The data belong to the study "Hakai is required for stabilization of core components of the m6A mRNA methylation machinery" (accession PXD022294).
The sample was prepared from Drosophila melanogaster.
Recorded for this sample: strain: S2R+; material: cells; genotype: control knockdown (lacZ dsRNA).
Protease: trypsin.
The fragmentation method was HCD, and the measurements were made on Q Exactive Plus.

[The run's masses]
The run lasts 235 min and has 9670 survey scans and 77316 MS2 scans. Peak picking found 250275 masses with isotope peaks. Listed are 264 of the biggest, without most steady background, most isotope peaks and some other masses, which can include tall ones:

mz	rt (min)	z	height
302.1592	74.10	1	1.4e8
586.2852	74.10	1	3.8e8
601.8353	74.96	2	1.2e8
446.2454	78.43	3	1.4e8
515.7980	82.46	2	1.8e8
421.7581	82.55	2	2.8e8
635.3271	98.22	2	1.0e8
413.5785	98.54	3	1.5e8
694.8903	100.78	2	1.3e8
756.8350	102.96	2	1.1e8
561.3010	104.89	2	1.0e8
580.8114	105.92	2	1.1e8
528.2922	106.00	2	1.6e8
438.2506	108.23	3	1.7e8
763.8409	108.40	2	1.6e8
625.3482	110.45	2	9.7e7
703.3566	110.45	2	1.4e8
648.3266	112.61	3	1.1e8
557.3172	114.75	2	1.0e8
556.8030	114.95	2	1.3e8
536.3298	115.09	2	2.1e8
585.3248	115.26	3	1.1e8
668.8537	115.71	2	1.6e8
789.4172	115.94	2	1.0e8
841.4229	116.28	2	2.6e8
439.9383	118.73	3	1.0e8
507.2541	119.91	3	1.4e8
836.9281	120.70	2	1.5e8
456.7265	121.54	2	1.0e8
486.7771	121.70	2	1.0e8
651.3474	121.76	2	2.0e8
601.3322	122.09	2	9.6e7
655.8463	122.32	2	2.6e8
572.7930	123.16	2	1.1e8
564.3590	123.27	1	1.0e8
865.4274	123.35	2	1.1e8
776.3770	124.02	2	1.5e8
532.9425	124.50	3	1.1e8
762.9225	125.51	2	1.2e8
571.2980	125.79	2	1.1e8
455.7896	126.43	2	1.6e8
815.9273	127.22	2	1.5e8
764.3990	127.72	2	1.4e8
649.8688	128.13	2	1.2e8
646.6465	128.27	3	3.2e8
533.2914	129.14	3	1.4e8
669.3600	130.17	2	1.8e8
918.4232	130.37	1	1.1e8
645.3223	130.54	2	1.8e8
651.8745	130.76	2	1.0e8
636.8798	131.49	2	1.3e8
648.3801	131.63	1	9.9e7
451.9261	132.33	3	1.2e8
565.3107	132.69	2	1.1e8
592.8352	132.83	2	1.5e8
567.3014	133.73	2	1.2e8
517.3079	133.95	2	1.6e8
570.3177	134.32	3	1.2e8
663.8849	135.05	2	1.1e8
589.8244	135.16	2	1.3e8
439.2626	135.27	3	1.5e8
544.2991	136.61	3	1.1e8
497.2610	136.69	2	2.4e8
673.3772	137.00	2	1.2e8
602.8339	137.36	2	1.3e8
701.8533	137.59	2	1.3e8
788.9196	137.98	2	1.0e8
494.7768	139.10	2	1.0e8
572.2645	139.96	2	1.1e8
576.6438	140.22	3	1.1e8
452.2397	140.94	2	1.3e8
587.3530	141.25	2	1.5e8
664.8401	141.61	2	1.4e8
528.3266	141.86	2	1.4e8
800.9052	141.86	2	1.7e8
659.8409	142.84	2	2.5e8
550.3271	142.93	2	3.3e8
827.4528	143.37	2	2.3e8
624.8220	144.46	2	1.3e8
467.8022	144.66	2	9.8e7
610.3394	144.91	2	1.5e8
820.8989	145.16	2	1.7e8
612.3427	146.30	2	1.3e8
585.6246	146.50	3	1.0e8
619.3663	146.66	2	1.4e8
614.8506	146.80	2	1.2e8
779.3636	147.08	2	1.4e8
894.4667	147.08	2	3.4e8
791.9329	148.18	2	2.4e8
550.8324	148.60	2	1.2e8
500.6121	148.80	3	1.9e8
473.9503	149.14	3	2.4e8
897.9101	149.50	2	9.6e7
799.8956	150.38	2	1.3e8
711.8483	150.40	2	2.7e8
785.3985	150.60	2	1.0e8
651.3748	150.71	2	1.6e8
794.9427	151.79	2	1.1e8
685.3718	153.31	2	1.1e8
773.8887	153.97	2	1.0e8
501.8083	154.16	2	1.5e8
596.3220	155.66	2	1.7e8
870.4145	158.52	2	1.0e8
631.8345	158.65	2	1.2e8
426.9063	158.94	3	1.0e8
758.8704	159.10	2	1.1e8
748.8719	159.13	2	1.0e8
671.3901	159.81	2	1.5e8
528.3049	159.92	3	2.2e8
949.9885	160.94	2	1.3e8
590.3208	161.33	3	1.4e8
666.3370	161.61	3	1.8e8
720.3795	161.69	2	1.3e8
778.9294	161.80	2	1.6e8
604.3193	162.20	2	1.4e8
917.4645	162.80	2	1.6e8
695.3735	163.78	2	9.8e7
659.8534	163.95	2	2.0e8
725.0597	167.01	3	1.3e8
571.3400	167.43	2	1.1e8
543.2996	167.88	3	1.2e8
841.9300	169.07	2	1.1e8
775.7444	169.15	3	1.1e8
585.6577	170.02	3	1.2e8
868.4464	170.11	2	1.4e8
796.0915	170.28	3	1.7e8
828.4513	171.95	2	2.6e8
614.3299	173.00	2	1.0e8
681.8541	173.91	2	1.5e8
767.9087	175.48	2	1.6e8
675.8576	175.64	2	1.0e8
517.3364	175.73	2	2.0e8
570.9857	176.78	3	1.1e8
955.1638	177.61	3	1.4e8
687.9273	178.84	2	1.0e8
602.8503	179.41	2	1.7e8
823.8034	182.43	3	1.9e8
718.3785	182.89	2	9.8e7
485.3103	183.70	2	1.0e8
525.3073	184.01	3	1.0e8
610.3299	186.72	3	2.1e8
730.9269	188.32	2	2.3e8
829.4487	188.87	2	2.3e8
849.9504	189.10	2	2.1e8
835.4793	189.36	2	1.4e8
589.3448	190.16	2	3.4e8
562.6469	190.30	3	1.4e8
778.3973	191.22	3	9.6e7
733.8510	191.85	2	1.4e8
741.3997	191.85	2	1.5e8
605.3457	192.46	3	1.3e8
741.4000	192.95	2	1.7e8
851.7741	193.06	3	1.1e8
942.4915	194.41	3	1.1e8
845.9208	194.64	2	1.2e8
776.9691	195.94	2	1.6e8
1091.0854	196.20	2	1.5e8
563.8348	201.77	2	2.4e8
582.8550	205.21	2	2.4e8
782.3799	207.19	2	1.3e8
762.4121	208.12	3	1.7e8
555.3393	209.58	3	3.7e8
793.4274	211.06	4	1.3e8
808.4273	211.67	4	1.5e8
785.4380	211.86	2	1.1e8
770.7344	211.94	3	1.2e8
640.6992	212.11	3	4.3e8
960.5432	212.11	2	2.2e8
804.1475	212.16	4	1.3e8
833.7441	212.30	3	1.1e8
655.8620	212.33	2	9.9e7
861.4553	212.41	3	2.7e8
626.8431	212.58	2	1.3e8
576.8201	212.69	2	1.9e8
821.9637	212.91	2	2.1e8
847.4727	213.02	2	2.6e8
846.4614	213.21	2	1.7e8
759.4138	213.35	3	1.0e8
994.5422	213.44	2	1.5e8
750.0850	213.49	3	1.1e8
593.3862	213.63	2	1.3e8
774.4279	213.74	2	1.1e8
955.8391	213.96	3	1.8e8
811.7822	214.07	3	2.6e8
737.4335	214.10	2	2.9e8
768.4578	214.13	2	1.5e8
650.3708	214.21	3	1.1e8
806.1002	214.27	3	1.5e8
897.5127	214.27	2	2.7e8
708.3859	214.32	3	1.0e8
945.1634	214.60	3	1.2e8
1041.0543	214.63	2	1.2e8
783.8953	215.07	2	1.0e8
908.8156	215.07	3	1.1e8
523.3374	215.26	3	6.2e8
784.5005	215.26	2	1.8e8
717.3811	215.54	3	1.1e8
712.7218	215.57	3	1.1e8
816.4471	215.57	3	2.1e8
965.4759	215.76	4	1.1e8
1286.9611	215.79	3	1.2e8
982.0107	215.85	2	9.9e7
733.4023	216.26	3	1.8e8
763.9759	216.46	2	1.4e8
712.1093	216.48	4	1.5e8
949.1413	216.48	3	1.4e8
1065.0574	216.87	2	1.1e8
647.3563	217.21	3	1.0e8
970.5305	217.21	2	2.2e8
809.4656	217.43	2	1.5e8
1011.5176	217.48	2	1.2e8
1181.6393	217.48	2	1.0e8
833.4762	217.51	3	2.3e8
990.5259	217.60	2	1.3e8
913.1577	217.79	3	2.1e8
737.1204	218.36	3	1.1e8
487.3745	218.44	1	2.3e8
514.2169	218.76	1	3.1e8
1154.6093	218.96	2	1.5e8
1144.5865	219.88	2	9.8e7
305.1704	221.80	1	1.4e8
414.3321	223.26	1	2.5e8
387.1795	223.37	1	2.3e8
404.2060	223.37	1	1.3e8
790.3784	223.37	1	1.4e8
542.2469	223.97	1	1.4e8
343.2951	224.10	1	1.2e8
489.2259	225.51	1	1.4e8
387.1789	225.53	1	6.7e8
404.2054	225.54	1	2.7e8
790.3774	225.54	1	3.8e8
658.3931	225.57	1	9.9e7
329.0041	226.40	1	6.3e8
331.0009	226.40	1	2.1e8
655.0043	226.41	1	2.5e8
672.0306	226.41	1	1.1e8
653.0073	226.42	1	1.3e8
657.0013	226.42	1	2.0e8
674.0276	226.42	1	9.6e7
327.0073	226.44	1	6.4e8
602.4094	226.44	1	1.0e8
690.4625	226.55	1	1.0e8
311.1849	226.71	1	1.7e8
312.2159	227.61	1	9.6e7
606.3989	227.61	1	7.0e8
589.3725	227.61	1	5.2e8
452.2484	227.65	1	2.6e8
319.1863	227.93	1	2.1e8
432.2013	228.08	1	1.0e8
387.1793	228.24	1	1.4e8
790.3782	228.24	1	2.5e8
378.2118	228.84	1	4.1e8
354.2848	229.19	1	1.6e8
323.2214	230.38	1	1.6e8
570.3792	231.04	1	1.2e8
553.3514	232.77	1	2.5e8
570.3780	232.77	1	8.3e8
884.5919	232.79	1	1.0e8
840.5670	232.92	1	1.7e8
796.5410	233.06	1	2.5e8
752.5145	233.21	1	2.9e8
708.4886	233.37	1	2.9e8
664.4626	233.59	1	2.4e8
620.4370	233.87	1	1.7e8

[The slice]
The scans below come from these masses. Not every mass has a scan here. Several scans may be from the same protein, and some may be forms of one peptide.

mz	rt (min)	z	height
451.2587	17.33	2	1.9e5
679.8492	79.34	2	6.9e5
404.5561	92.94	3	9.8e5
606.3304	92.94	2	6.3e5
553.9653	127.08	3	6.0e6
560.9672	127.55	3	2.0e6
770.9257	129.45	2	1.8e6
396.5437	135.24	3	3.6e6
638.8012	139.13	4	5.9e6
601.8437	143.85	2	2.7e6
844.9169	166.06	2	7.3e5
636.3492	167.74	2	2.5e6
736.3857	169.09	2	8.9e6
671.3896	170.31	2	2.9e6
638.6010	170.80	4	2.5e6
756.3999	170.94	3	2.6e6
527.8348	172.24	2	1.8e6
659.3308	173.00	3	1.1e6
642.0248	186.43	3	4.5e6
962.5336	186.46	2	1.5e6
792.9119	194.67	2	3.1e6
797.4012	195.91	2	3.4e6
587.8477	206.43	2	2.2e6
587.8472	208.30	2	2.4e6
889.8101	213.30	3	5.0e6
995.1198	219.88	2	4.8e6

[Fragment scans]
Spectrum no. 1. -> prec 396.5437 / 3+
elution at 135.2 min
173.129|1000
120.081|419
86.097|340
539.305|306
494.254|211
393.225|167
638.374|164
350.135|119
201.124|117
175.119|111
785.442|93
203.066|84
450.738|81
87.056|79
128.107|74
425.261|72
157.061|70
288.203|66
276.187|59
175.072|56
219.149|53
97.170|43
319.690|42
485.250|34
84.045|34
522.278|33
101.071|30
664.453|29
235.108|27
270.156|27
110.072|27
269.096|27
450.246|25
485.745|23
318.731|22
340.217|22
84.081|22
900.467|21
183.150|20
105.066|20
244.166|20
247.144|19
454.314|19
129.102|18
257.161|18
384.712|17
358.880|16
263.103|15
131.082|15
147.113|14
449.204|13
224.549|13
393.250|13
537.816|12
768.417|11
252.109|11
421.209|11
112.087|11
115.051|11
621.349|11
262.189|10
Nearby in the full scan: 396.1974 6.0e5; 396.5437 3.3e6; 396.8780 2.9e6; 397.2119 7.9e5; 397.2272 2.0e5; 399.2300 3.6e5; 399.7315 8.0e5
Sequences that fit:
1. SISDFVNHLR	0.99
From: Vacuolar protein sorting-associated protein 54 (scat, Q9VLC0)
What each peak is:
173.129	a2
120.081	F immonium
86.097	L/I immonium
539.305	y4
494.254	y8(2+)
393.225	y6(2+)
638.374	y5
350.135	int SDF
201.124	b2
175.119	y1
785.442	y6
203.066	int SD
450.738	y7(2+)
87.056	N immonium
425.261	y3
288.203	y2
175.072	int SD-28
219.149	int FV-28
319.690	y5(2+)
485.250	y8-18(2+)
522.278	y4-17
235.108	int DF-28
270.156	y4(2+)
110.072	H immonium
485.745	y8-17(2+)
900.467	y7
247.144	int FV
384.712	y6-17(2+)
263.103	int DF
449.204	int SDFV
768.417	y6-17
252.109	int NH
112.087	R-17 immonium
621.349	y5-17

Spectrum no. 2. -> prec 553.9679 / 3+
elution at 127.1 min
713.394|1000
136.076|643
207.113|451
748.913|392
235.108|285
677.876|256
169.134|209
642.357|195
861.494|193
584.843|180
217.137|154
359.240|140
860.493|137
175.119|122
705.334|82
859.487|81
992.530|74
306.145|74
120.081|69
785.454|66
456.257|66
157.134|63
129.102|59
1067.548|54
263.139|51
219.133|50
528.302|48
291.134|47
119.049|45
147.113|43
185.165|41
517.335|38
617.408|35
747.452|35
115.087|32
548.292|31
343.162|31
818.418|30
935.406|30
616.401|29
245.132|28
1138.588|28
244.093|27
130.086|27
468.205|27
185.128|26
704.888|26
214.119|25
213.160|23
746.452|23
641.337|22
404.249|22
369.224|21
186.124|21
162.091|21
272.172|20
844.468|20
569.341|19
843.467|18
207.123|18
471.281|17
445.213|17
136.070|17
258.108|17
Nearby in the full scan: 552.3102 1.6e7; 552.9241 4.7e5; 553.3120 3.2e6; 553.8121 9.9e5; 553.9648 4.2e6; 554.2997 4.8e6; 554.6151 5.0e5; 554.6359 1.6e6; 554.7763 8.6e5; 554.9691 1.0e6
Sequences that fit:
1. YAAADLNRPLTDALR	0.99
From: Vacuolar protein sorting-associated protein 54 (scat, Q9VLC0)
What each peak is:
713.394	y13(2+)
136.076	Y immonium
207.113	a2
748.913	y14(2+)
235.108	b2
677.876	y12(2+)
642.357	y11(2+)
584.843	y10(2+)
359.240	y3
175.119	y1
306.145	b3
785.454	y7
456.257	y4-18
157.134	int AL-28
528.302	y9(2+)
548.292	prec-17(3+)
343.162	int DLN
185.128	int AL
704.888	y13-17(2+)
214.119	int AAA
471.281	y8(2+)
258.108	int AAD

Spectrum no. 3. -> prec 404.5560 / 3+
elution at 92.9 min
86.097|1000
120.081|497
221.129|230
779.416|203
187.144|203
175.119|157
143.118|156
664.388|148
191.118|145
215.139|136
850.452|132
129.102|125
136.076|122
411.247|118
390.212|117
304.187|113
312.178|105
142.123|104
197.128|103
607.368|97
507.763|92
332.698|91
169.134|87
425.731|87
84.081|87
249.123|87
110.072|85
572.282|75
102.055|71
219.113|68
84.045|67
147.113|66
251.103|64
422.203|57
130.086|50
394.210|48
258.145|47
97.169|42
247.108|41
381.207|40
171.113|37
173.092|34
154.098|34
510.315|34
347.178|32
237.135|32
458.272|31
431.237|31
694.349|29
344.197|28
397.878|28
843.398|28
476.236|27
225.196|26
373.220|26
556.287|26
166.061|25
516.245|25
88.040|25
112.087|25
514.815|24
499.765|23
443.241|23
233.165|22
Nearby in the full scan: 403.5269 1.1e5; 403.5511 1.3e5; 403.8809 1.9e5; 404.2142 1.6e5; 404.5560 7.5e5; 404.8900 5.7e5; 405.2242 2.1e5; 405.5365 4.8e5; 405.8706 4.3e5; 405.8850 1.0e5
Sequences that fit:
1. TLFAEPQHLR	0.90
From: IP04019p (CG12645, Q4V4F7)
What each peak is:
86.097	L/I immonium
120.081	F immonium
779.416	y6
187.144	a2
175.119	y1
191.118	int FA-28
215.139	b2
850.452	y7
390.212	y6(2+)
197.128	b2-18
425.731	y7(2+)
110.072	H immonium
102.055	E immonium
219.113	int FA
84.045	E-18 immonium
381.207	y6-18(2+)
344.197	b3-18
112.087	R-17 immonium

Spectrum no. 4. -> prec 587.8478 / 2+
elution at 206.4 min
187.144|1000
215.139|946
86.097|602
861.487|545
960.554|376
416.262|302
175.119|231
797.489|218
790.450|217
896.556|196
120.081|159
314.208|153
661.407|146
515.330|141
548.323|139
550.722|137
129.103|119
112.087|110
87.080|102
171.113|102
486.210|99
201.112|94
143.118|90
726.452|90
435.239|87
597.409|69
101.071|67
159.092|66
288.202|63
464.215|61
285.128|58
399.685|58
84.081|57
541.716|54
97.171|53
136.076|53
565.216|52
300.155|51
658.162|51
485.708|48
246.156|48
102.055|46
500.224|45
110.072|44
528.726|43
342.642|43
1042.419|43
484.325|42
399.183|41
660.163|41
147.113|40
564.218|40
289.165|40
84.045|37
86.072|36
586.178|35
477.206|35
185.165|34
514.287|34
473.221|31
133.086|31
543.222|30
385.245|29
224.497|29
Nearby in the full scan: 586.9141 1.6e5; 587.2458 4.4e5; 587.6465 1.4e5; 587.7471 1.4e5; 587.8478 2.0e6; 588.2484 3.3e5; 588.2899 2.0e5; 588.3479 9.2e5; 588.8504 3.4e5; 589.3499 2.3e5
Sequences that fit:
1. TLVAEILM(+15.99)LR	0.99
From: Helicase POLQ-like (mus301, Q9VSE2)
What each peak is:
187.144	a2
215.139	b2
86.097	L/I immonium
861.487	y7
960.554	y8
175.119	y1
797.489	y7-64
790.450	y6
896.556	y8-64
314.208	b3
661.407	y5
548.323	y4
112.087	R-17 immonium
171.113	int VA
143.118	int VA-28
726.452	y6-64
435.239	y3
597.409	y5-64
288.202	y2
300.155	int VAE
102.055	E immonium
484.325	y4-64
84.045	E-18 immonium
514.287	b5
385.245	b4

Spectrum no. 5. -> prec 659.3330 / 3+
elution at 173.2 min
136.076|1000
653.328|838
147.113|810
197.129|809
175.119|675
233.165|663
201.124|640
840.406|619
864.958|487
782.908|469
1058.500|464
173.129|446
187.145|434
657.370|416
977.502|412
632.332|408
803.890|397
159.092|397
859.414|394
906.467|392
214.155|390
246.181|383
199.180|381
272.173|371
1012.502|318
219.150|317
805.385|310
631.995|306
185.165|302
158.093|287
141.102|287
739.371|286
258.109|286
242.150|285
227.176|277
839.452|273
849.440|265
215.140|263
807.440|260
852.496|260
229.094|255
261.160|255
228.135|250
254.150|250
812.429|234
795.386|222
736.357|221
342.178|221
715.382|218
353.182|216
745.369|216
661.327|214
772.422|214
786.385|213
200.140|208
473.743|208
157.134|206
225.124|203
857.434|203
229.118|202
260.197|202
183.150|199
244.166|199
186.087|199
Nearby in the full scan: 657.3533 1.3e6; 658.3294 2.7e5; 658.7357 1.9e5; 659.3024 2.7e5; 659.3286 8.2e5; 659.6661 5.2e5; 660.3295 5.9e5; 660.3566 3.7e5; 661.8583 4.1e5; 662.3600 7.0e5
Sequences that fit:
1. QLQEQLSHYLDM(+15.99)VEVK	0.99
From: Vacuolar protein sorting-associated protein 54 (scat, Q9VLC0)
What each peak is:
136.076	Y immonium
653.328	prec-18(3+)
147.113	y1
803.890	y13(2+)
859.414	y14-17(2+)
214.155	a2
246.181	y2
1012.502	y8
739.371	y12(2+)
242.150	b2
849.440	y7
795.386	y13-17(2+)
736.357	y6
353.182	b3-17
473.743	b8-18(2+)
225.124	b2-17

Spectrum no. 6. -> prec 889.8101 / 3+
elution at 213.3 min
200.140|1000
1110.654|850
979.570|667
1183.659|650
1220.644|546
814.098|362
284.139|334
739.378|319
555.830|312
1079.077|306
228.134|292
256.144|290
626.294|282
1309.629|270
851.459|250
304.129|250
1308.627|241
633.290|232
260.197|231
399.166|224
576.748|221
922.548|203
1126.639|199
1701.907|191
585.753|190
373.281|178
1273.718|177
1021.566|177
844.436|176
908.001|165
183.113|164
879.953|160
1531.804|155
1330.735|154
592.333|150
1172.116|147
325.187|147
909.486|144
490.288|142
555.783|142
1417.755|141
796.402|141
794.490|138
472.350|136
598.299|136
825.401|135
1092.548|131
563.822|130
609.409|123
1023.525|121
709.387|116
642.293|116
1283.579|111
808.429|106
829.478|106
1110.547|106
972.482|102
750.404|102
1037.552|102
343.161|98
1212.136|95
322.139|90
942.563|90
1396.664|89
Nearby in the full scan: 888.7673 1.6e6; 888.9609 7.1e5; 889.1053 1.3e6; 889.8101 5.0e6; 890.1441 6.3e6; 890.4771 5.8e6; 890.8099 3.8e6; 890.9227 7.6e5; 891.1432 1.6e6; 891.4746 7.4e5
Sequences that fit: unknown
Some peaks fit a peptide that may have been co-isolated: NLPWNGGIIGLNSFGFGGANAHVILK, 3+, precursor 889.48. Ions: b2 228.134, y2 260.197, b3 325.187, y3 373.281, y4 472.350, y5 609.409, y7 794.490, y9 922.548, y10 979.570, y11 1126.639, y12 1183.659, y13 1330.735, y14 1417.755, y15 1531.804, y17 1701.907

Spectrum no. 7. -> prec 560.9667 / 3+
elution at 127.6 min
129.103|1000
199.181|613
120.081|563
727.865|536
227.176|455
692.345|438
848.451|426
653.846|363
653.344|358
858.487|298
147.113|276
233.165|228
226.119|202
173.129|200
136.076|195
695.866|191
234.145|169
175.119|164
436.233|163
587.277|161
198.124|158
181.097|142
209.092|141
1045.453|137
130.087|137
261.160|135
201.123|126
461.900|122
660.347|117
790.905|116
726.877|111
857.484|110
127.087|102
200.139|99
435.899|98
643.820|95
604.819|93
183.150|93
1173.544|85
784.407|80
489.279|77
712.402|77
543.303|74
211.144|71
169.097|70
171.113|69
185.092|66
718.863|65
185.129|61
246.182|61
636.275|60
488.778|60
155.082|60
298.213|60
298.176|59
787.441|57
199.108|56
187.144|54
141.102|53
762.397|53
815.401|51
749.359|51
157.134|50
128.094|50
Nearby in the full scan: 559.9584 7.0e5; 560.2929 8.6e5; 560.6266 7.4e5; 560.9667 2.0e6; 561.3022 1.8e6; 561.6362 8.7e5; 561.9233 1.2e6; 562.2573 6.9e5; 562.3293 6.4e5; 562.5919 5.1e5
Sequences that fit:
1. LLAPLKDDSM(+15.99)SFISK	0.99
From: Helicase POLQ-like (mus301, Q9VSE2)
What each peak is:
129.103	y1-18
199.181	a2
120.081	F immonium
727.865	y13(2+)
227.176	b2
692.345	y12(2+)
147.113	y1
695.866	y13-64(2+)
234.145	y2
587.277	y10(2+)
1045.453	y9
130.087	y1-17
461.900	y12(3+)
660.347	y12-64(2+)
643.820	y11(2+)
1173.544	y10
784.407	y14(2+)
718.863	y13-18(2+)
298.213	b3
815.401	y7

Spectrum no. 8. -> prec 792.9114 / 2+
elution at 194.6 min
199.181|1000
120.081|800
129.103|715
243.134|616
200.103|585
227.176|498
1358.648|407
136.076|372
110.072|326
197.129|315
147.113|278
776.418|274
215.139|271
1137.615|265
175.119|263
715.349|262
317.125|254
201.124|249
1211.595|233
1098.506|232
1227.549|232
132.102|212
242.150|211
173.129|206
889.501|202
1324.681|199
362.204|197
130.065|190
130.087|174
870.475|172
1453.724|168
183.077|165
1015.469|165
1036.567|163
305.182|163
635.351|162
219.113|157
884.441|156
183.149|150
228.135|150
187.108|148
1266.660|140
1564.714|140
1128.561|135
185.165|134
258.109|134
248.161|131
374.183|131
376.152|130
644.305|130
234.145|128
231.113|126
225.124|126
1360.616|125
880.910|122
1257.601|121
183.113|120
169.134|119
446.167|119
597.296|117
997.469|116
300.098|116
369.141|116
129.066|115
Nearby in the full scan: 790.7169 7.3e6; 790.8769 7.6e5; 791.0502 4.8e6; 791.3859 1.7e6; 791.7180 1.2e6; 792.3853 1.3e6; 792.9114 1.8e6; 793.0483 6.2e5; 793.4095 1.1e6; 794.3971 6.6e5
Sequences that fit:
1. LLTELYHPEDLEI	0.99
From: Translation initiation factor eIF2B subunit beta (eIF2Bbeta, O76863)
What each peak is:
199.181	a2
243.134	y2-18
227.176	b2
1358.648	y11
136.076	Y immonium
110.072	H immonium
715.349	y6
1211.595	b10
132.102	y1
1324.681	b11
870.475	b7
1453.724	b12
1015.469	y8
1128.561	y9
1257.601	y10
597.296	b10-18(2+)
997.469	y8-18

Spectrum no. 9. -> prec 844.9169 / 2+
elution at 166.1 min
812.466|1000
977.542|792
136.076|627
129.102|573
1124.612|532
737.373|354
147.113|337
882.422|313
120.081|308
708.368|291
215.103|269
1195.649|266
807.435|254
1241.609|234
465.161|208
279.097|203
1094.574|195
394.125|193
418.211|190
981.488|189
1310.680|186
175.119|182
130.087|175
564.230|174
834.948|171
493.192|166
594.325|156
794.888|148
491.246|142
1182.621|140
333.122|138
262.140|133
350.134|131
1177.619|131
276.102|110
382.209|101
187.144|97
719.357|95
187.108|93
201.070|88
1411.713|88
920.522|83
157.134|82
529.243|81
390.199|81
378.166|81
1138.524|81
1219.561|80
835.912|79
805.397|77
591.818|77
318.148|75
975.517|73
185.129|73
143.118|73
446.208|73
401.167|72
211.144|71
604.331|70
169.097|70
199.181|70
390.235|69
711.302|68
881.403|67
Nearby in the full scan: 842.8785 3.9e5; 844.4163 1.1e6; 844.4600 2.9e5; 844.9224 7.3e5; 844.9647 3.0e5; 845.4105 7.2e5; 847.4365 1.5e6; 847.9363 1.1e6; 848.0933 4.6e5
Sequences that fit: not identified

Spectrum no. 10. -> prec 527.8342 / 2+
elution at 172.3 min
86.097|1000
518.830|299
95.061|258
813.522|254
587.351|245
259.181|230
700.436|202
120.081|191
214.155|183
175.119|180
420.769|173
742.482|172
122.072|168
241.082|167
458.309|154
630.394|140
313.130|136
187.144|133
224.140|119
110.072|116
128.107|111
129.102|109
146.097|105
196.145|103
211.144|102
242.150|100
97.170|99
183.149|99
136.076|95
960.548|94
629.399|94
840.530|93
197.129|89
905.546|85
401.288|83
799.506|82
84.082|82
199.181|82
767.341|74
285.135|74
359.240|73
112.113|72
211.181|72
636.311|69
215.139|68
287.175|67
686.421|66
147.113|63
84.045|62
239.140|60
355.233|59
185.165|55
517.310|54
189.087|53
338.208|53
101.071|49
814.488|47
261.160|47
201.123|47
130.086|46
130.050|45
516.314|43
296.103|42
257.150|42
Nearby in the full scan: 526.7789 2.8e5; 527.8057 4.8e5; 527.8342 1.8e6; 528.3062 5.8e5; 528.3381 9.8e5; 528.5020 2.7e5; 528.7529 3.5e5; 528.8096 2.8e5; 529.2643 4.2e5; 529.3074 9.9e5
Sequences that fit:
1. QLLIEVLAR	0.99
From: Vacuolar protein sorting-associated protein 54 (scat, Q9VLC0)
What each peak is:
86.097	L/I immonium
518.830	prec-18(2+)
813.522	y7
587.351	y5
700.436	y6
214.155	a2
175.119	y1
458.309	y4
224.140	b2-18
242.150	b2
359.240	y3
84.045	E-18 immonium
355.233	b3
338.208	b3-17
101.071	a1

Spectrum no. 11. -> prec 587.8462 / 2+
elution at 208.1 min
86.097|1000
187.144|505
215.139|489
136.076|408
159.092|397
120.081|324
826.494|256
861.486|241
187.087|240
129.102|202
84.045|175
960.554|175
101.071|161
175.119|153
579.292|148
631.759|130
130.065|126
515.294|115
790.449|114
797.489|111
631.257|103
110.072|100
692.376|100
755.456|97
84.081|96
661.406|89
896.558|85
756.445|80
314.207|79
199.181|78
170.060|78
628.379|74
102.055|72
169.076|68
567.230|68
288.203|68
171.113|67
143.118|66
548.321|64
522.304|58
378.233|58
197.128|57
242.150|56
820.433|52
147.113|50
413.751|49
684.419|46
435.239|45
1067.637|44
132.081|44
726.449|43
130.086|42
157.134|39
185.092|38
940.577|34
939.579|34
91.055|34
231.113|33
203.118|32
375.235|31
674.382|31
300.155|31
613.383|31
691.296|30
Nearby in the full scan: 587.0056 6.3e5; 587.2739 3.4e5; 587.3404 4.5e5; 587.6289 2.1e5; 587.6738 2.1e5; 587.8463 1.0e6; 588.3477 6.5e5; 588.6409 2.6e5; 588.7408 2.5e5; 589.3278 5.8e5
Same precursor as scan 4, but 2 min later. Recurring here: that scan's y1, y2, y3, y4, y5, y6, y7 and y8.
Sequences that fit:
1. TLVAEILM(+15.99)LR	0.99
From: Helicase POLQ-like (mus301, Q9VSE2)
What each peak is:
86.097	L/I immonium
187.144	a2
215.139	b2
861.486	y7
84.045	E-18 immonium
960.554	y8
175.119	y1
790.449	y6
797.489	y7-64
661.406	y5
896.558	y8-64
314.207	b3
102.055	E immonium
288.203	y2
548.321	y4
197.128	b2-18
435.239	y3
726.449	y6-64
300.155	int VAE
Probable co-eluting peptide: RPFVIAAALQLGM(+15.99)SLR, 3+, precursor 587.00. Ions: y3 375.235, y5 579.292, b5 613.383, b6 684.419, y6 692.376, b7 755.456, y7 820.433, b8 826.494, b9 939.579, b10 1067.637

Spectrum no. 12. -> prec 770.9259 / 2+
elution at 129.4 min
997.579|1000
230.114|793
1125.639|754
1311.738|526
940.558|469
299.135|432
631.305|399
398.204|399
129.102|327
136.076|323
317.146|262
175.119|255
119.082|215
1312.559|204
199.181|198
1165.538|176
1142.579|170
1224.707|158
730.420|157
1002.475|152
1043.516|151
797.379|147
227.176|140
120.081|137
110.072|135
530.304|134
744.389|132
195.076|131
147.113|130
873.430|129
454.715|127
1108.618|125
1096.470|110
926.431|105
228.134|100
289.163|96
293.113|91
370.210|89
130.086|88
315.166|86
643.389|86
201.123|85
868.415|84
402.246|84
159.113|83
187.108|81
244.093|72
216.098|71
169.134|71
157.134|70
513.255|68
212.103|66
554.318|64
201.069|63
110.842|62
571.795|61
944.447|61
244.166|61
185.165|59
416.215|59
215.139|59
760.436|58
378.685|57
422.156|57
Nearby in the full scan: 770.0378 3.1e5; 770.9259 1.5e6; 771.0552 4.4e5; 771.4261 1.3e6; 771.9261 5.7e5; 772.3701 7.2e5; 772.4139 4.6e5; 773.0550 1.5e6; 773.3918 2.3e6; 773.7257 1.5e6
Sequences that fit:
1. TQSVQGPLSLQLNR	0.99
From: Helicase POLQ-like (mus301, Q9VSE2)
What each peak is:
997.579	y9
230.114	b2
1125.639	y10
1311.738	y12
940.558	y8
299.135	b3-18
398.204	b4-18
317.146	b3
175.119	y1
1224.707	y11
730.420	y6
530.304	y4
1108.618	y10-17
228.134	int VQ
289.163	y2
315.166	int QSV
643.389	y5
201.123	int LS
402.246	y3
159.113	int SV-28
187.108	int SV
216.098	int QS
212.103	b2-18
554.318	y10-18(2+)
416.215	b4

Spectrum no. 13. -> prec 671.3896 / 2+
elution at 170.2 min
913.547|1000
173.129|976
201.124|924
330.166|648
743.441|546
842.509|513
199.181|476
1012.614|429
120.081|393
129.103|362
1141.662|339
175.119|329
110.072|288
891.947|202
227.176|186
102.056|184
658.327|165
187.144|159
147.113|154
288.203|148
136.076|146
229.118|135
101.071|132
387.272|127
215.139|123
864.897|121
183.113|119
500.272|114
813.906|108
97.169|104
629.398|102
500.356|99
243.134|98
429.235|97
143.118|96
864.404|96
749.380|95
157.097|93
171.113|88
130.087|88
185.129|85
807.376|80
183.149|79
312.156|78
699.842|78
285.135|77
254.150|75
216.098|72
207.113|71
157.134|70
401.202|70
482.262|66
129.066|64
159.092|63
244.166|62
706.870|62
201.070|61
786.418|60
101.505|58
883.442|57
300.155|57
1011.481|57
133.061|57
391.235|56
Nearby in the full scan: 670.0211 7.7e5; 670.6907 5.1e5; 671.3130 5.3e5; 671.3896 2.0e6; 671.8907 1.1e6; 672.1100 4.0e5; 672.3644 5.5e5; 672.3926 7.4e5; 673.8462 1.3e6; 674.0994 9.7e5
Sequences that fit:
1. SLEVAVNEIVLR	0.99
From: Helicase POLQ-like (mus301, Q9VSE2)
What each peak is:
913.547	y8
173.129	a2
201.124	b2
330.166	b3
743.441	y6
842.509	y7
1012.614	y9
1141.662	y10
175.119	y1
102.056	E immonium
288.203	y2
229.118	int EV
387.272	y3
215.139	int LE-28
183.113	b2-18
500.272	b5
629.398	y5
500.356	y4
243.134	int LE
429.235	b4
143.118	int VA-28
171.113	int VA
312.156	b3-18
482.262	b5-18
300.155	int EVA

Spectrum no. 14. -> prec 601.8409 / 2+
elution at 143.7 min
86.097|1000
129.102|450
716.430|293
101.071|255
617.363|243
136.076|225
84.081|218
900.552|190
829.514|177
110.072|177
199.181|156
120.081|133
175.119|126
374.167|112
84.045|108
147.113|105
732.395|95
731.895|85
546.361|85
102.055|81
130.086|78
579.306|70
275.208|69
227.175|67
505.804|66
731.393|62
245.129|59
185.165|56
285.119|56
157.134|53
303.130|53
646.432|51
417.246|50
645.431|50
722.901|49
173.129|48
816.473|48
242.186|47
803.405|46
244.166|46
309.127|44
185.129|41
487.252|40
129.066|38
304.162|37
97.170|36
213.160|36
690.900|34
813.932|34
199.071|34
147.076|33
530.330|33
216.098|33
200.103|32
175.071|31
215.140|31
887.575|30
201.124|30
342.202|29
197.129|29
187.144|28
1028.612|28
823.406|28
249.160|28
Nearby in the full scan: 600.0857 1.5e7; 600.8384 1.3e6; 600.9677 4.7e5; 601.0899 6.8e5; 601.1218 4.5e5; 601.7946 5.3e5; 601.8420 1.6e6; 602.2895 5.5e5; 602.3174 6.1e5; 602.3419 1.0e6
Sequences that fit:
1. SSQALVSILER	0.99
From: Vacuolar protein sorting-associated protein 54 (scat, Q9VLC0)
What each peak is:
86.097	L/I immonium
716.430	y6
101.071	Q immonium
617.363	y5
900.552	y8
829.514	y7
199.181	int IL-28
175.119	y1
374.167	b4
84.045	E-18 immonium
102.055	E immonium
227.175	int IL
505.804	y9-18(2+)
185.165	int LV-28
285.119	b3-18
157.134	int AL-28
303.130	b3
417.246	y3
173.129	int SI-28
185.129	int AL
487.252	b5
304.162	y2
213.160	int LV
147.076	a2
530.330	y4
216.098	int SQ
200.103	int QA
175.071	b2
201.124	int SI
1028.612	y9

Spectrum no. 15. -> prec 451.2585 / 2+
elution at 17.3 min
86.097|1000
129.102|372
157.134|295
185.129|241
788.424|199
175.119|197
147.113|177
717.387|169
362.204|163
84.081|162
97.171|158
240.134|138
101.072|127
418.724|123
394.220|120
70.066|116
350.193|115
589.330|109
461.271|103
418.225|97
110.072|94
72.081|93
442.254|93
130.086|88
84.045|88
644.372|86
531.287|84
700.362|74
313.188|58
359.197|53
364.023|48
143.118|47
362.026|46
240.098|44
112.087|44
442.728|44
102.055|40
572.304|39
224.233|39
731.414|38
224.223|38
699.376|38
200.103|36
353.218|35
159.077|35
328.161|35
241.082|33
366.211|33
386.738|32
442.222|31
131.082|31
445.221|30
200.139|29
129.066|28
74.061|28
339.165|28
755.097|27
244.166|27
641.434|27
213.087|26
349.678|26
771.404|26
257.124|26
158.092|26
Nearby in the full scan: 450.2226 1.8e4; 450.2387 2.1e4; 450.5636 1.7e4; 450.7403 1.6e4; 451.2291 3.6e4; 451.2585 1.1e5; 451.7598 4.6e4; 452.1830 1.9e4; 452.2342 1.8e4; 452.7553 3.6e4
Sequences that fit:
1. IAQQVSQK	0.99
From: Vacuolar protein sorting-associated protein 54 (scat, Q9VLC0)
What each peak is:
86.097	L/I immonium
129.102	y1-18
157.134	a2
185.129	b2
788.424	y7
147.113	y1
717.387	y6
362.204	y3
84.081	K-17 immonium
101.072	Q immonium
350.193	y6-18(2+)
589.330	y5
461.271	y4
72.081	V immonium
442.254	prec-18(2+)
130.086	y1-17
84.045	Q-17 immonium
700.362	y6-17
313.188	b3
359.197	y6(2+)
572.304	y5-17
699.376	y6-18
200.103	int AQ
328.161	int AQQ
771.404	y7-17
257.124	int QQ

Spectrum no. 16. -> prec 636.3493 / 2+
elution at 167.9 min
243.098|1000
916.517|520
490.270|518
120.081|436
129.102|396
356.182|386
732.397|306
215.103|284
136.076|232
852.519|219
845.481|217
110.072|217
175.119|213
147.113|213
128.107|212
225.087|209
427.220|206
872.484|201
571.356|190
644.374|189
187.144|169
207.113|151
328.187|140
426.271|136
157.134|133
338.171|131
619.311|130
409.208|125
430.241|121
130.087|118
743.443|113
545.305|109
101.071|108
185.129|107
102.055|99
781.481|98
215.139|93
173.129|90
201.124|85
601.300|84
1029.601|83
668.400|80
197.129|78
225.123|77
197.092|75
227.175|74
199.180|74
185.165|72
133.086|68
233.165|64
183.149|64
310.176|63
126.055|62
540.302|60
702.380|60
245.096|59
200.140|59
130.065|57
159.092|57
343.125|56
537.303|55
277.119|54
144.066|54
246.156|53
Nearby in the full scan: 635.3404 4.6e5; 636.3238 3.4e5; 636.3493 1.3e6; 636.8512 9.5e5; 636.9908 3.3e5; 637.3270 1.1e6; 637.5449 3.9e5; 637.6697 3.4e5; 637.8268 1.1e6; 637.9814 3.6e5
Sequences that fit:
1. TDPLLLSEIDR	0.50
From: FI18311p1 (CG15674-RA, H8F4U6), if the peptide is right
What each peak is:
732.397	y6
845.481	y7
175.119	y1
427.220	b4
619.311	y5
409.208	b4-18
102.055	E immonium
601.300	y5-18
540.302	b5

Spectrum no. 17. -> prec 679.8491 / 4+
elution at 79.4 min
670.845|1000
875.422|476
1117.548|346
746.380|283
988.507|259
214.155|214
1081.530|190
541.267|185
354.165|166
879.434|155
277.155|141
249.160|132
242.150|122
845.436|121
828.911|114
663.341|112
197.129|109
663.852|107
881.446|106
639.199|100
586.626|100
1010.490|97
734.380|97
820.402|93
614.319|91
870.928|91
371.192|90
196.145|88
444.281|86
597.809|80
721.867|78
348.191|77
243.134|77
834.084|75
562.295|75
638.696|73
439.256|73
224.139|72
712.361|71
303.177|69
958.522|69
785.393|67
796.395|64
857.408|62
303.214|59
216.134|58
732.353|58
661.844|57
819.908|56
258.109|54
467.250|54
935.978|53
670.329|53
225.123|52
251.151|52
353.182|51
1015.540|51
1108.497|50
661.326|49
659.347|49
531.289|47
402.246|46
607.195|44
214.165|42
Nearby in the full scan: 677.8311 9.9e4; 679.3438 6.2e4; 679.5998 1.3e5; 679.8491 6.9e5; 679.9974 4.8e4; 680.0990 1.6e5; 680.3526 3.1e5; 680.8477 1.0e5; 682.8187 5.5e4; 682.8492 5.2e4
Sequences that fit:
1. SKINSSDIITSQDVSQANRPAGDRR with an M+1 precursor	0.90
From: Helicase POLQ-like (mus301, Q9VSE2)
What each peak is:
879.434	y16(2+)
845.436	b8
828.911	y15(2+)
663.852	y12(2+)
586.626	y16(3+)
820.402	y15-17(2+)
614.319	y11(2+)
870.928	y16-17(2+)
243.134	y4-18(2+)
834.084	y23(3+)
562.295	y10-17(2+)
712.361	y13-18(2+)
958.522	b9
785.393	y14(2+)
796.395	y22(3+)
216.134	b2
732.353	b7
819.908	y15-18(2+)
935.978	y17(2+)

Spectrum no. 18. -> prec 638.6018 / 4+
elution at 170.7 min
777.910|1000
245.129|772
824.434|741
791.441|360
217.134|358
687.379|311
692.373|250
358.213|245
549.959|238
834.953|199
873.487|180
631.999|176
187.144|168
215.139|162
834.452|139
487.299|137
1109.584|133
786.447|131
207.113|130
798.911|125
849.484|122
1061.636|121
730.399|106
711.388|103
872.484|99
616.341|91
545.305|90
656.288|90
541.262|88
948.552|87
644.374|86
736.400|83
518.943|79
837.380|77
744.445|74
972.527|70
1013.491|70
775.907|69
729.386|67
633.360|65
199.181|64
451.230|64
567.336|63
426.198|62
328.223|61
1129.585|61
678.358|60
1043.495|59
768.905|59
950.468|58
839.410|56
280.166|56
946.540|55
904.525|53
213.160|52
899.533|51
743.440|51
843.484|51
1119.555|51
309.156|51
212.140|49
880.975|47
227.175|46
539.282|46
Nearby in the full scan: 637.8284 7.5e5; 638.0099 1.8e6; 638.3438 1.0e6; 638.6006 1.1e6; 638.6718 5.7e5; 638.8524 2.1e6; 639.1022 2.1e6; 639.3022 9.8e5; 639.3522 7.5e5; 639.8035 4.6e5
Sequences that fit:
1. LHEAIAGVLPEAQIHEIYGVVHR	0.99
From: Vacuolar protein sorting-associated protein 54 (scat, Q9VLC0)
What each peak is:
824.434	y14(2+)
791.441	b8
692.373	b7
549.959	y14(3+)
1109.584	y9
730.399	y6
711.388	y12(2+)
972.527	y8
775.907	y13(2+)
451.230	b4
567.336	y5
426.198	int PEAQ
904.525	b9
843.484	y7
880.975	y15(2+)
539.282	int PEAQI

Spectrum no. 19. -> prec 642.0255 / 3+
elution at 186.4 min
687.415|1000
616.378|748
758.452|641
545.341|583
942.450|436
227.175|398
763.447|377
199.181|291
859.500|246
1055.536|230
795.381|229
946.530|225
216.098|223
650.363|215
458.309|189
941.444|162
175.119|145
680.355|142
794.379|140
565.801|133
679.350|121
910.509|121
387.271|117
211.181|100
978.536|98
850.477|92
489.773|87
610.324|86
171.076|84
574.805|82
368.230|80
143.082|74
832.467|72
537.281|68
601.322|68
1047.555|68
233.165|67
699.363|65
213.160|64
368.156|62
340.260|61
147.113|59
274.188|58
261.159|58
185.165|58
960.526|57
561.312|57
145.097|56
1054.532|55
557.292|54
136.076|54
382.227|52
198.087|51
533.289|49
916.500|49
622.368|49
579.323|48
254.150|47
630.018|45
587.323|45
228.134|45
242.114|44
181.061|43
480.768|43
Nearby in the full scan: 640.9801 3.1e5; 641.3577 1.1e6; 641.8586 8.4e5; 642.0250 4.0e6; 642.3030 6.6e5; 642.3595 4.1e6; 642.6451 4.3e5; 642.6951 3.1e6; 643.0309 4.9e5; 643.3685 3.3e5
Sequences that fit:
1. GTLQHLISQSTAAASAIVR	0.99
From: Helicase POLQ-like (mus301, Q9VSE2)
What each peak is:
687.415	y7
616.378	y6
758.452	y8
545.341	y5
227.175	int LI
763.447	b7
199.181	int LI-28
859.500	y9
946.530	y10
216.098	int SQ
650.363	b6
458.309	y4
175.119	y1
387.271	y3
978.536	b9
850.477	b8
489.773	b9(2+)
610.324	b12-18(2+)
574.805	b11-18(2+)
143.082	int AA
832.467	b8-18
537.281	b5
1047.555	b10-18
213.160	int IV
274.188	y2
185.165	int IV-28
960.526	b9-18
382.227	b7(2+)
198.087	int SQ-18
533.289	b10(2+)
622.368	a6
254.150	b3-18
480.768	b9-18(2+)

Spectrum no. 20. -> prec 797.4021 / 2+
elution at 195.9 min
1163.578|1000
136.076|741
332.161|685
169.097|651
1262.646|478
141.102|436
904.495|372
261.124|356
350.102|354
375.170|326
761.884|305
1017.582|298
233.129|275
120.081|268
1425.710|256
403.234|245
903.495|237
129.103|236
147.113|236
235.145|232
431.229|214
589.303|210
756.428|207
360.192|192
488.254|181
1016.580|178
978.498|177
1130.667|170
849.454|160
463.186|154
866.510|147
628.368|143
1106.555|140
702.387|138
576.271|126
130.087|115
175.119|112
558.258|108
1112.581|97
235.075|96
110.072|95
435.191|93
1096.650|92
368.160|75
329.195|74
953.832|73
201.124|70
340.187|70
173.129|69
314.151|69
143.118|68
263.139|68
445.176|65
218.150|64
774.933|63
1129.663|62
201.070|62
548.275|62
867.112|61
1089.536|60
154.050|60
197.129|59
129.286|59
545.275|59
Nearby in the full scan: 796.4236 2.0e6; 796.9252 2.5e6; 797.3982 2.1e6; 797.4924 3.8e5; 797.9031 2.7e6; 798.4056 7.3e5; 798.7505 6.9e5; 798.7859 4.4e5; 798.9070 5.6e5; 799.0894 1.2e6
Sequences that fit:
1. APYVGQEFLTLC(+125.05)K	0.99
From: Helicase POLQ-like (mus301, Q9VSE2)
What each peak is:
1163.578	y9
136.076	Y immonium
332.161	b3
169.097	b2
1262.646	y10
141.102	a2
261.124	int PY
375.170	y2
761.884	y12(2+)
233.129	int PY-28
120.081	F immonium
1425.710	y11
403.234	a4
129.103	y1-18
147.113	y1
235.145	int YV-28
431.229	b4
589.303	y4
360.192	int PYV
488.254	b5
978.498	y7
849.454	y6
1106.555	b10
702.387	y5
130.087	y1-17
314.151	b3-18
263.139	int YV
1089.536	b10-17
545.275	int PYVGQ
Probable co-eluting peptide: SM(+15.99)DLLLFGAPELAAK, 2+, precursor 796.43. Ions: y2 218.150, b2 235.075, b3 350.102, b4 463.186, b5 576.271, y6 628.368, y8 756.428, y9 903.495, y10 1016.580, y11 1129.663

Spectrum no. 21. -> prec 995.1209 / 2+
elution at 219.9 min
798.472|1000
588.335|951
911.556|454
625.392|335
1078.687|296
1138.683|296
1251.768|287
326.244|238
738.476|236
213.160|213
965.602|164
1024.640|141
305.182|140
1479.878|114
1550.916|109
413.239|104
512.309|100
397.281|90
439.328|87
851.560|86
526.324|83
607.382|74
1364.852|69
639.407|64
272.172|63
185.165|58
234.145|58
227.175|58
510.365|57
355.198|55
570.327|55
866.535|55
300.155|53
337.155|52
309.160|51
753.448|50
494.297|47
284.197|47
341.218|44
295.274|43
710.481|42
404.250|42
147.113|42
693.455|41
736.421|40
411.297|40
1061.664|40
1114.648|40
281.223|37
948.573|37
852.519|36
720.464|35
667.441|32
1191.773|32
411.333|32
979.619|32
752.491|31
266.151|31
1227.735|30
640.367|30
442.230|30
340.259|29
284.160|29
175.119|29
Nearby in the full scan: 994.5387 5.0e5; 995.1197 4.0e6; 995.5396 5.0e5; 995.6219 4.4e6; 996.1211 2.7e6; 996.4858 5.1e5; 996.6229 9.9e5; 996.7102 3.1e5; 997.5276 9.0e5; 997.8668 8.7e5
Sequences that fit:
1. VLILADILNLLPIPSVASK	0.99
From: Helicase POLQ-like (mus301, Q9VSE2)
What each peak is:
798.472	y8
588.335	y6
911.556	y9
625.392	b6
1078.687	b10
1138.683	y11
1251.768	y12
326.244	b3
738.476	b7
213.160	b2
965.602	b9
1024.640	y10
305.182	y3
1479.878	y14
1550.916	y15
413.239	int ILAD
439.328	b4
851.560	b8
607.382	b6-18
1364.852	y13
185.165	a2
234.145	y2
227.175	int LI
510.365	b5
355.198	int PSVA
570.327	y6-18
300.155	int LAD
494.297	int PIPSV
341.218	int ILN
710.481	a7
404.250	y4
147.113	y1
411.297	int LILA
1061.664	b10-17
948.573	b9-17
720.464	b7-18
1191.773	b11
411.333	a4
266.151	int PSV-18
442.230	int PSVAS
340.259	int LIL
284.160	int PSV

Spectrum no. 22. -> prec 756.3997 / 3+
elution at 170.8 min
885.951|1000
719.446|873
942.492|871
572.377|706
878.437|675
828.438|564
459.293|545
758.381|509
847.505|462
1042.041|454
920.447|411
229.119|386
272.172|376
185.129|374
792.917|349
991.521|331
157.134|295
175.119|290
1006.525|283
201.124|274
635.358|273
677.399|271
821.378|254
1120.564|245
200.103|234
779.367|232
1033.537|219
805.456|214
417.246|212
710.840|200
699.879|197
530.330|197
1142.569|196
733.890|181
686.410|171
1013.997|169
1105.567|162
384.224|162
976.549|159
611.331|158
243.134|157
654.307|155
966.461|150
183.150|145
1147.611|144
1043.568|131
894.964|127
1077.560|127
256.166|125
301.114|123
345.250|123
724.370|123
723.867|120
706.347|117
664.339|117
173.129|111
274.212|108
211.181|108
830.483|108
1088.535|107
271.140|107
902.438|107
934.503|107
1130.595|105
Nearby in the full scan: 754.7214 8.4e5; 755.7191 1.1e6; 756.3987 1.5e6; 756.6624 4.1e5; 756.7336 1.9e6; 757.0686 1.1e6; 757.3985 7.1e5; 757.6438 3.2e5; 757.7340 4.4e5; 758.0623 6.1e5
Sequences that fit:
1. LAAQLDAWEARPPIPSQTFR	0.99
From: Vacuolar protein sorting-associated protein 54 (scat, Q9VLC0)
What each peak is:
885.951	y15(2+)
942.492	y16(2+)
828.438	y14(2+)
1042.041	y18(2+)
185.129	b2
792.917	y13(2+)
157.134	a2
175.119	y1
1006.525	y17(2+)
635.358	y11(2+)
699.879	y12(2+)
384.224	b4
1077.560	y19(2+)
256.166	b3
271.140	int AAQ

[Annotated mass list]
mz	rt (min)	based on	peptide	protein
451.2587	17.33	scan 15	IAQQVSQK	scat
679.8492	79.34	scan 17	SKINSSDIITSQDVSQANRPAGDRR with an M+1 precursor	mus301
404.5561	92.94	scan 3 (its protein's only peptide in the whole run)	TLFAEPQHLR	IP04019p (Q4V4F7) (rests on one peptide)
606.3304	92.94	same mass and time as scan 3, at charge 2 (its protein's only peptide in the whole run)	TLFAEPQHLR	IP04019p (Q4V4F7) (rests on one peptide)
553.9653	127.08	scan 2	YAAADLNRPLTDALR	scat
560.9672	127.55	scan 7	LLAPLKDDSM(+15.99)SFISK	mus301
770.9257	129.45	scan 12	TQSVQGPLSLQLNR	mus301
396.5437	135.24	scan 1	SISDFVNHLR	scat
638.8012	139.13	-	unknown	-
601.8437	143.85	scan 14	SSQALVSILER	scat
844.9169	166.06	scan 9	unknown	-
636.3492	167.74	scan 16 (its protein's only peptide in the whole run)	TDPLLLSEIDR (uncertain)	FI18311p1 (H8F4U6), if the peptide is right (rests on one peptide)
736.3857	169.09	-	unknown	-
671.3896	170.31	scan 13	SLEVAVNEIVLR	mus301
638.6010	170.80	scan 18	LHEAIAGVLPEAQIHEIYGVVHR	scat
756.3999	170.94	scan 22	LAAQLDAWEARPPIPSQTFR	scat
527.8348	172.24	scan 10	QLLIEVLAR	scat
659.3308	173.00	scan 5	QLQEQLSHYLDM(+15.99)VEVK	scat
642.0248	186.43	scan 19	GTLQHLISQSTAAASAIVR	mus301
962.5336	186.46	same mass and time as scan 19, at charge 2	GTLQHLISQSTAAASAIVR	mus301
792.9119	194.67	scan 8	LLTELYHPEDLEI	eIF2Bbeta
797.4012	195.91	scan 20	APYVGQEFLTLC(+125.05)K	mus301
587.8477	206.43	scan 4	TLVAEILM(+15.99)LR	mus301
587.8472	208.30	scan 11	TLVAEILM(+15.99)LR	mus301
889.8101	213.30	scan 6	unknown	-
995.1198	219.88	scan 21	VLILADILNLLPIPSVASK	mus301

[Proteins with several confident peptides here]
- Scans 1, 2, 5, 10, 14, 15, 18 and 22: 8 peptides of Vacuolar protein sorting-associated protein 54 (scat, Q9VLC0). These scans cover residues 57-66, 264-287, 421-435, 480-488, 519-529, 831-850 and 859-881 of its 940 residues.
- Scans 4, 7, 11, 12, 13, 17, 19, 20 and 21: 8 peptides of Helicase POLQ-like (mus301, Q9VSE2). These scans cover residues 177-191, 294-303, 619-631, 719-730, 750-774, 879-892, 896-914 and 920-938 of its 1051 residues.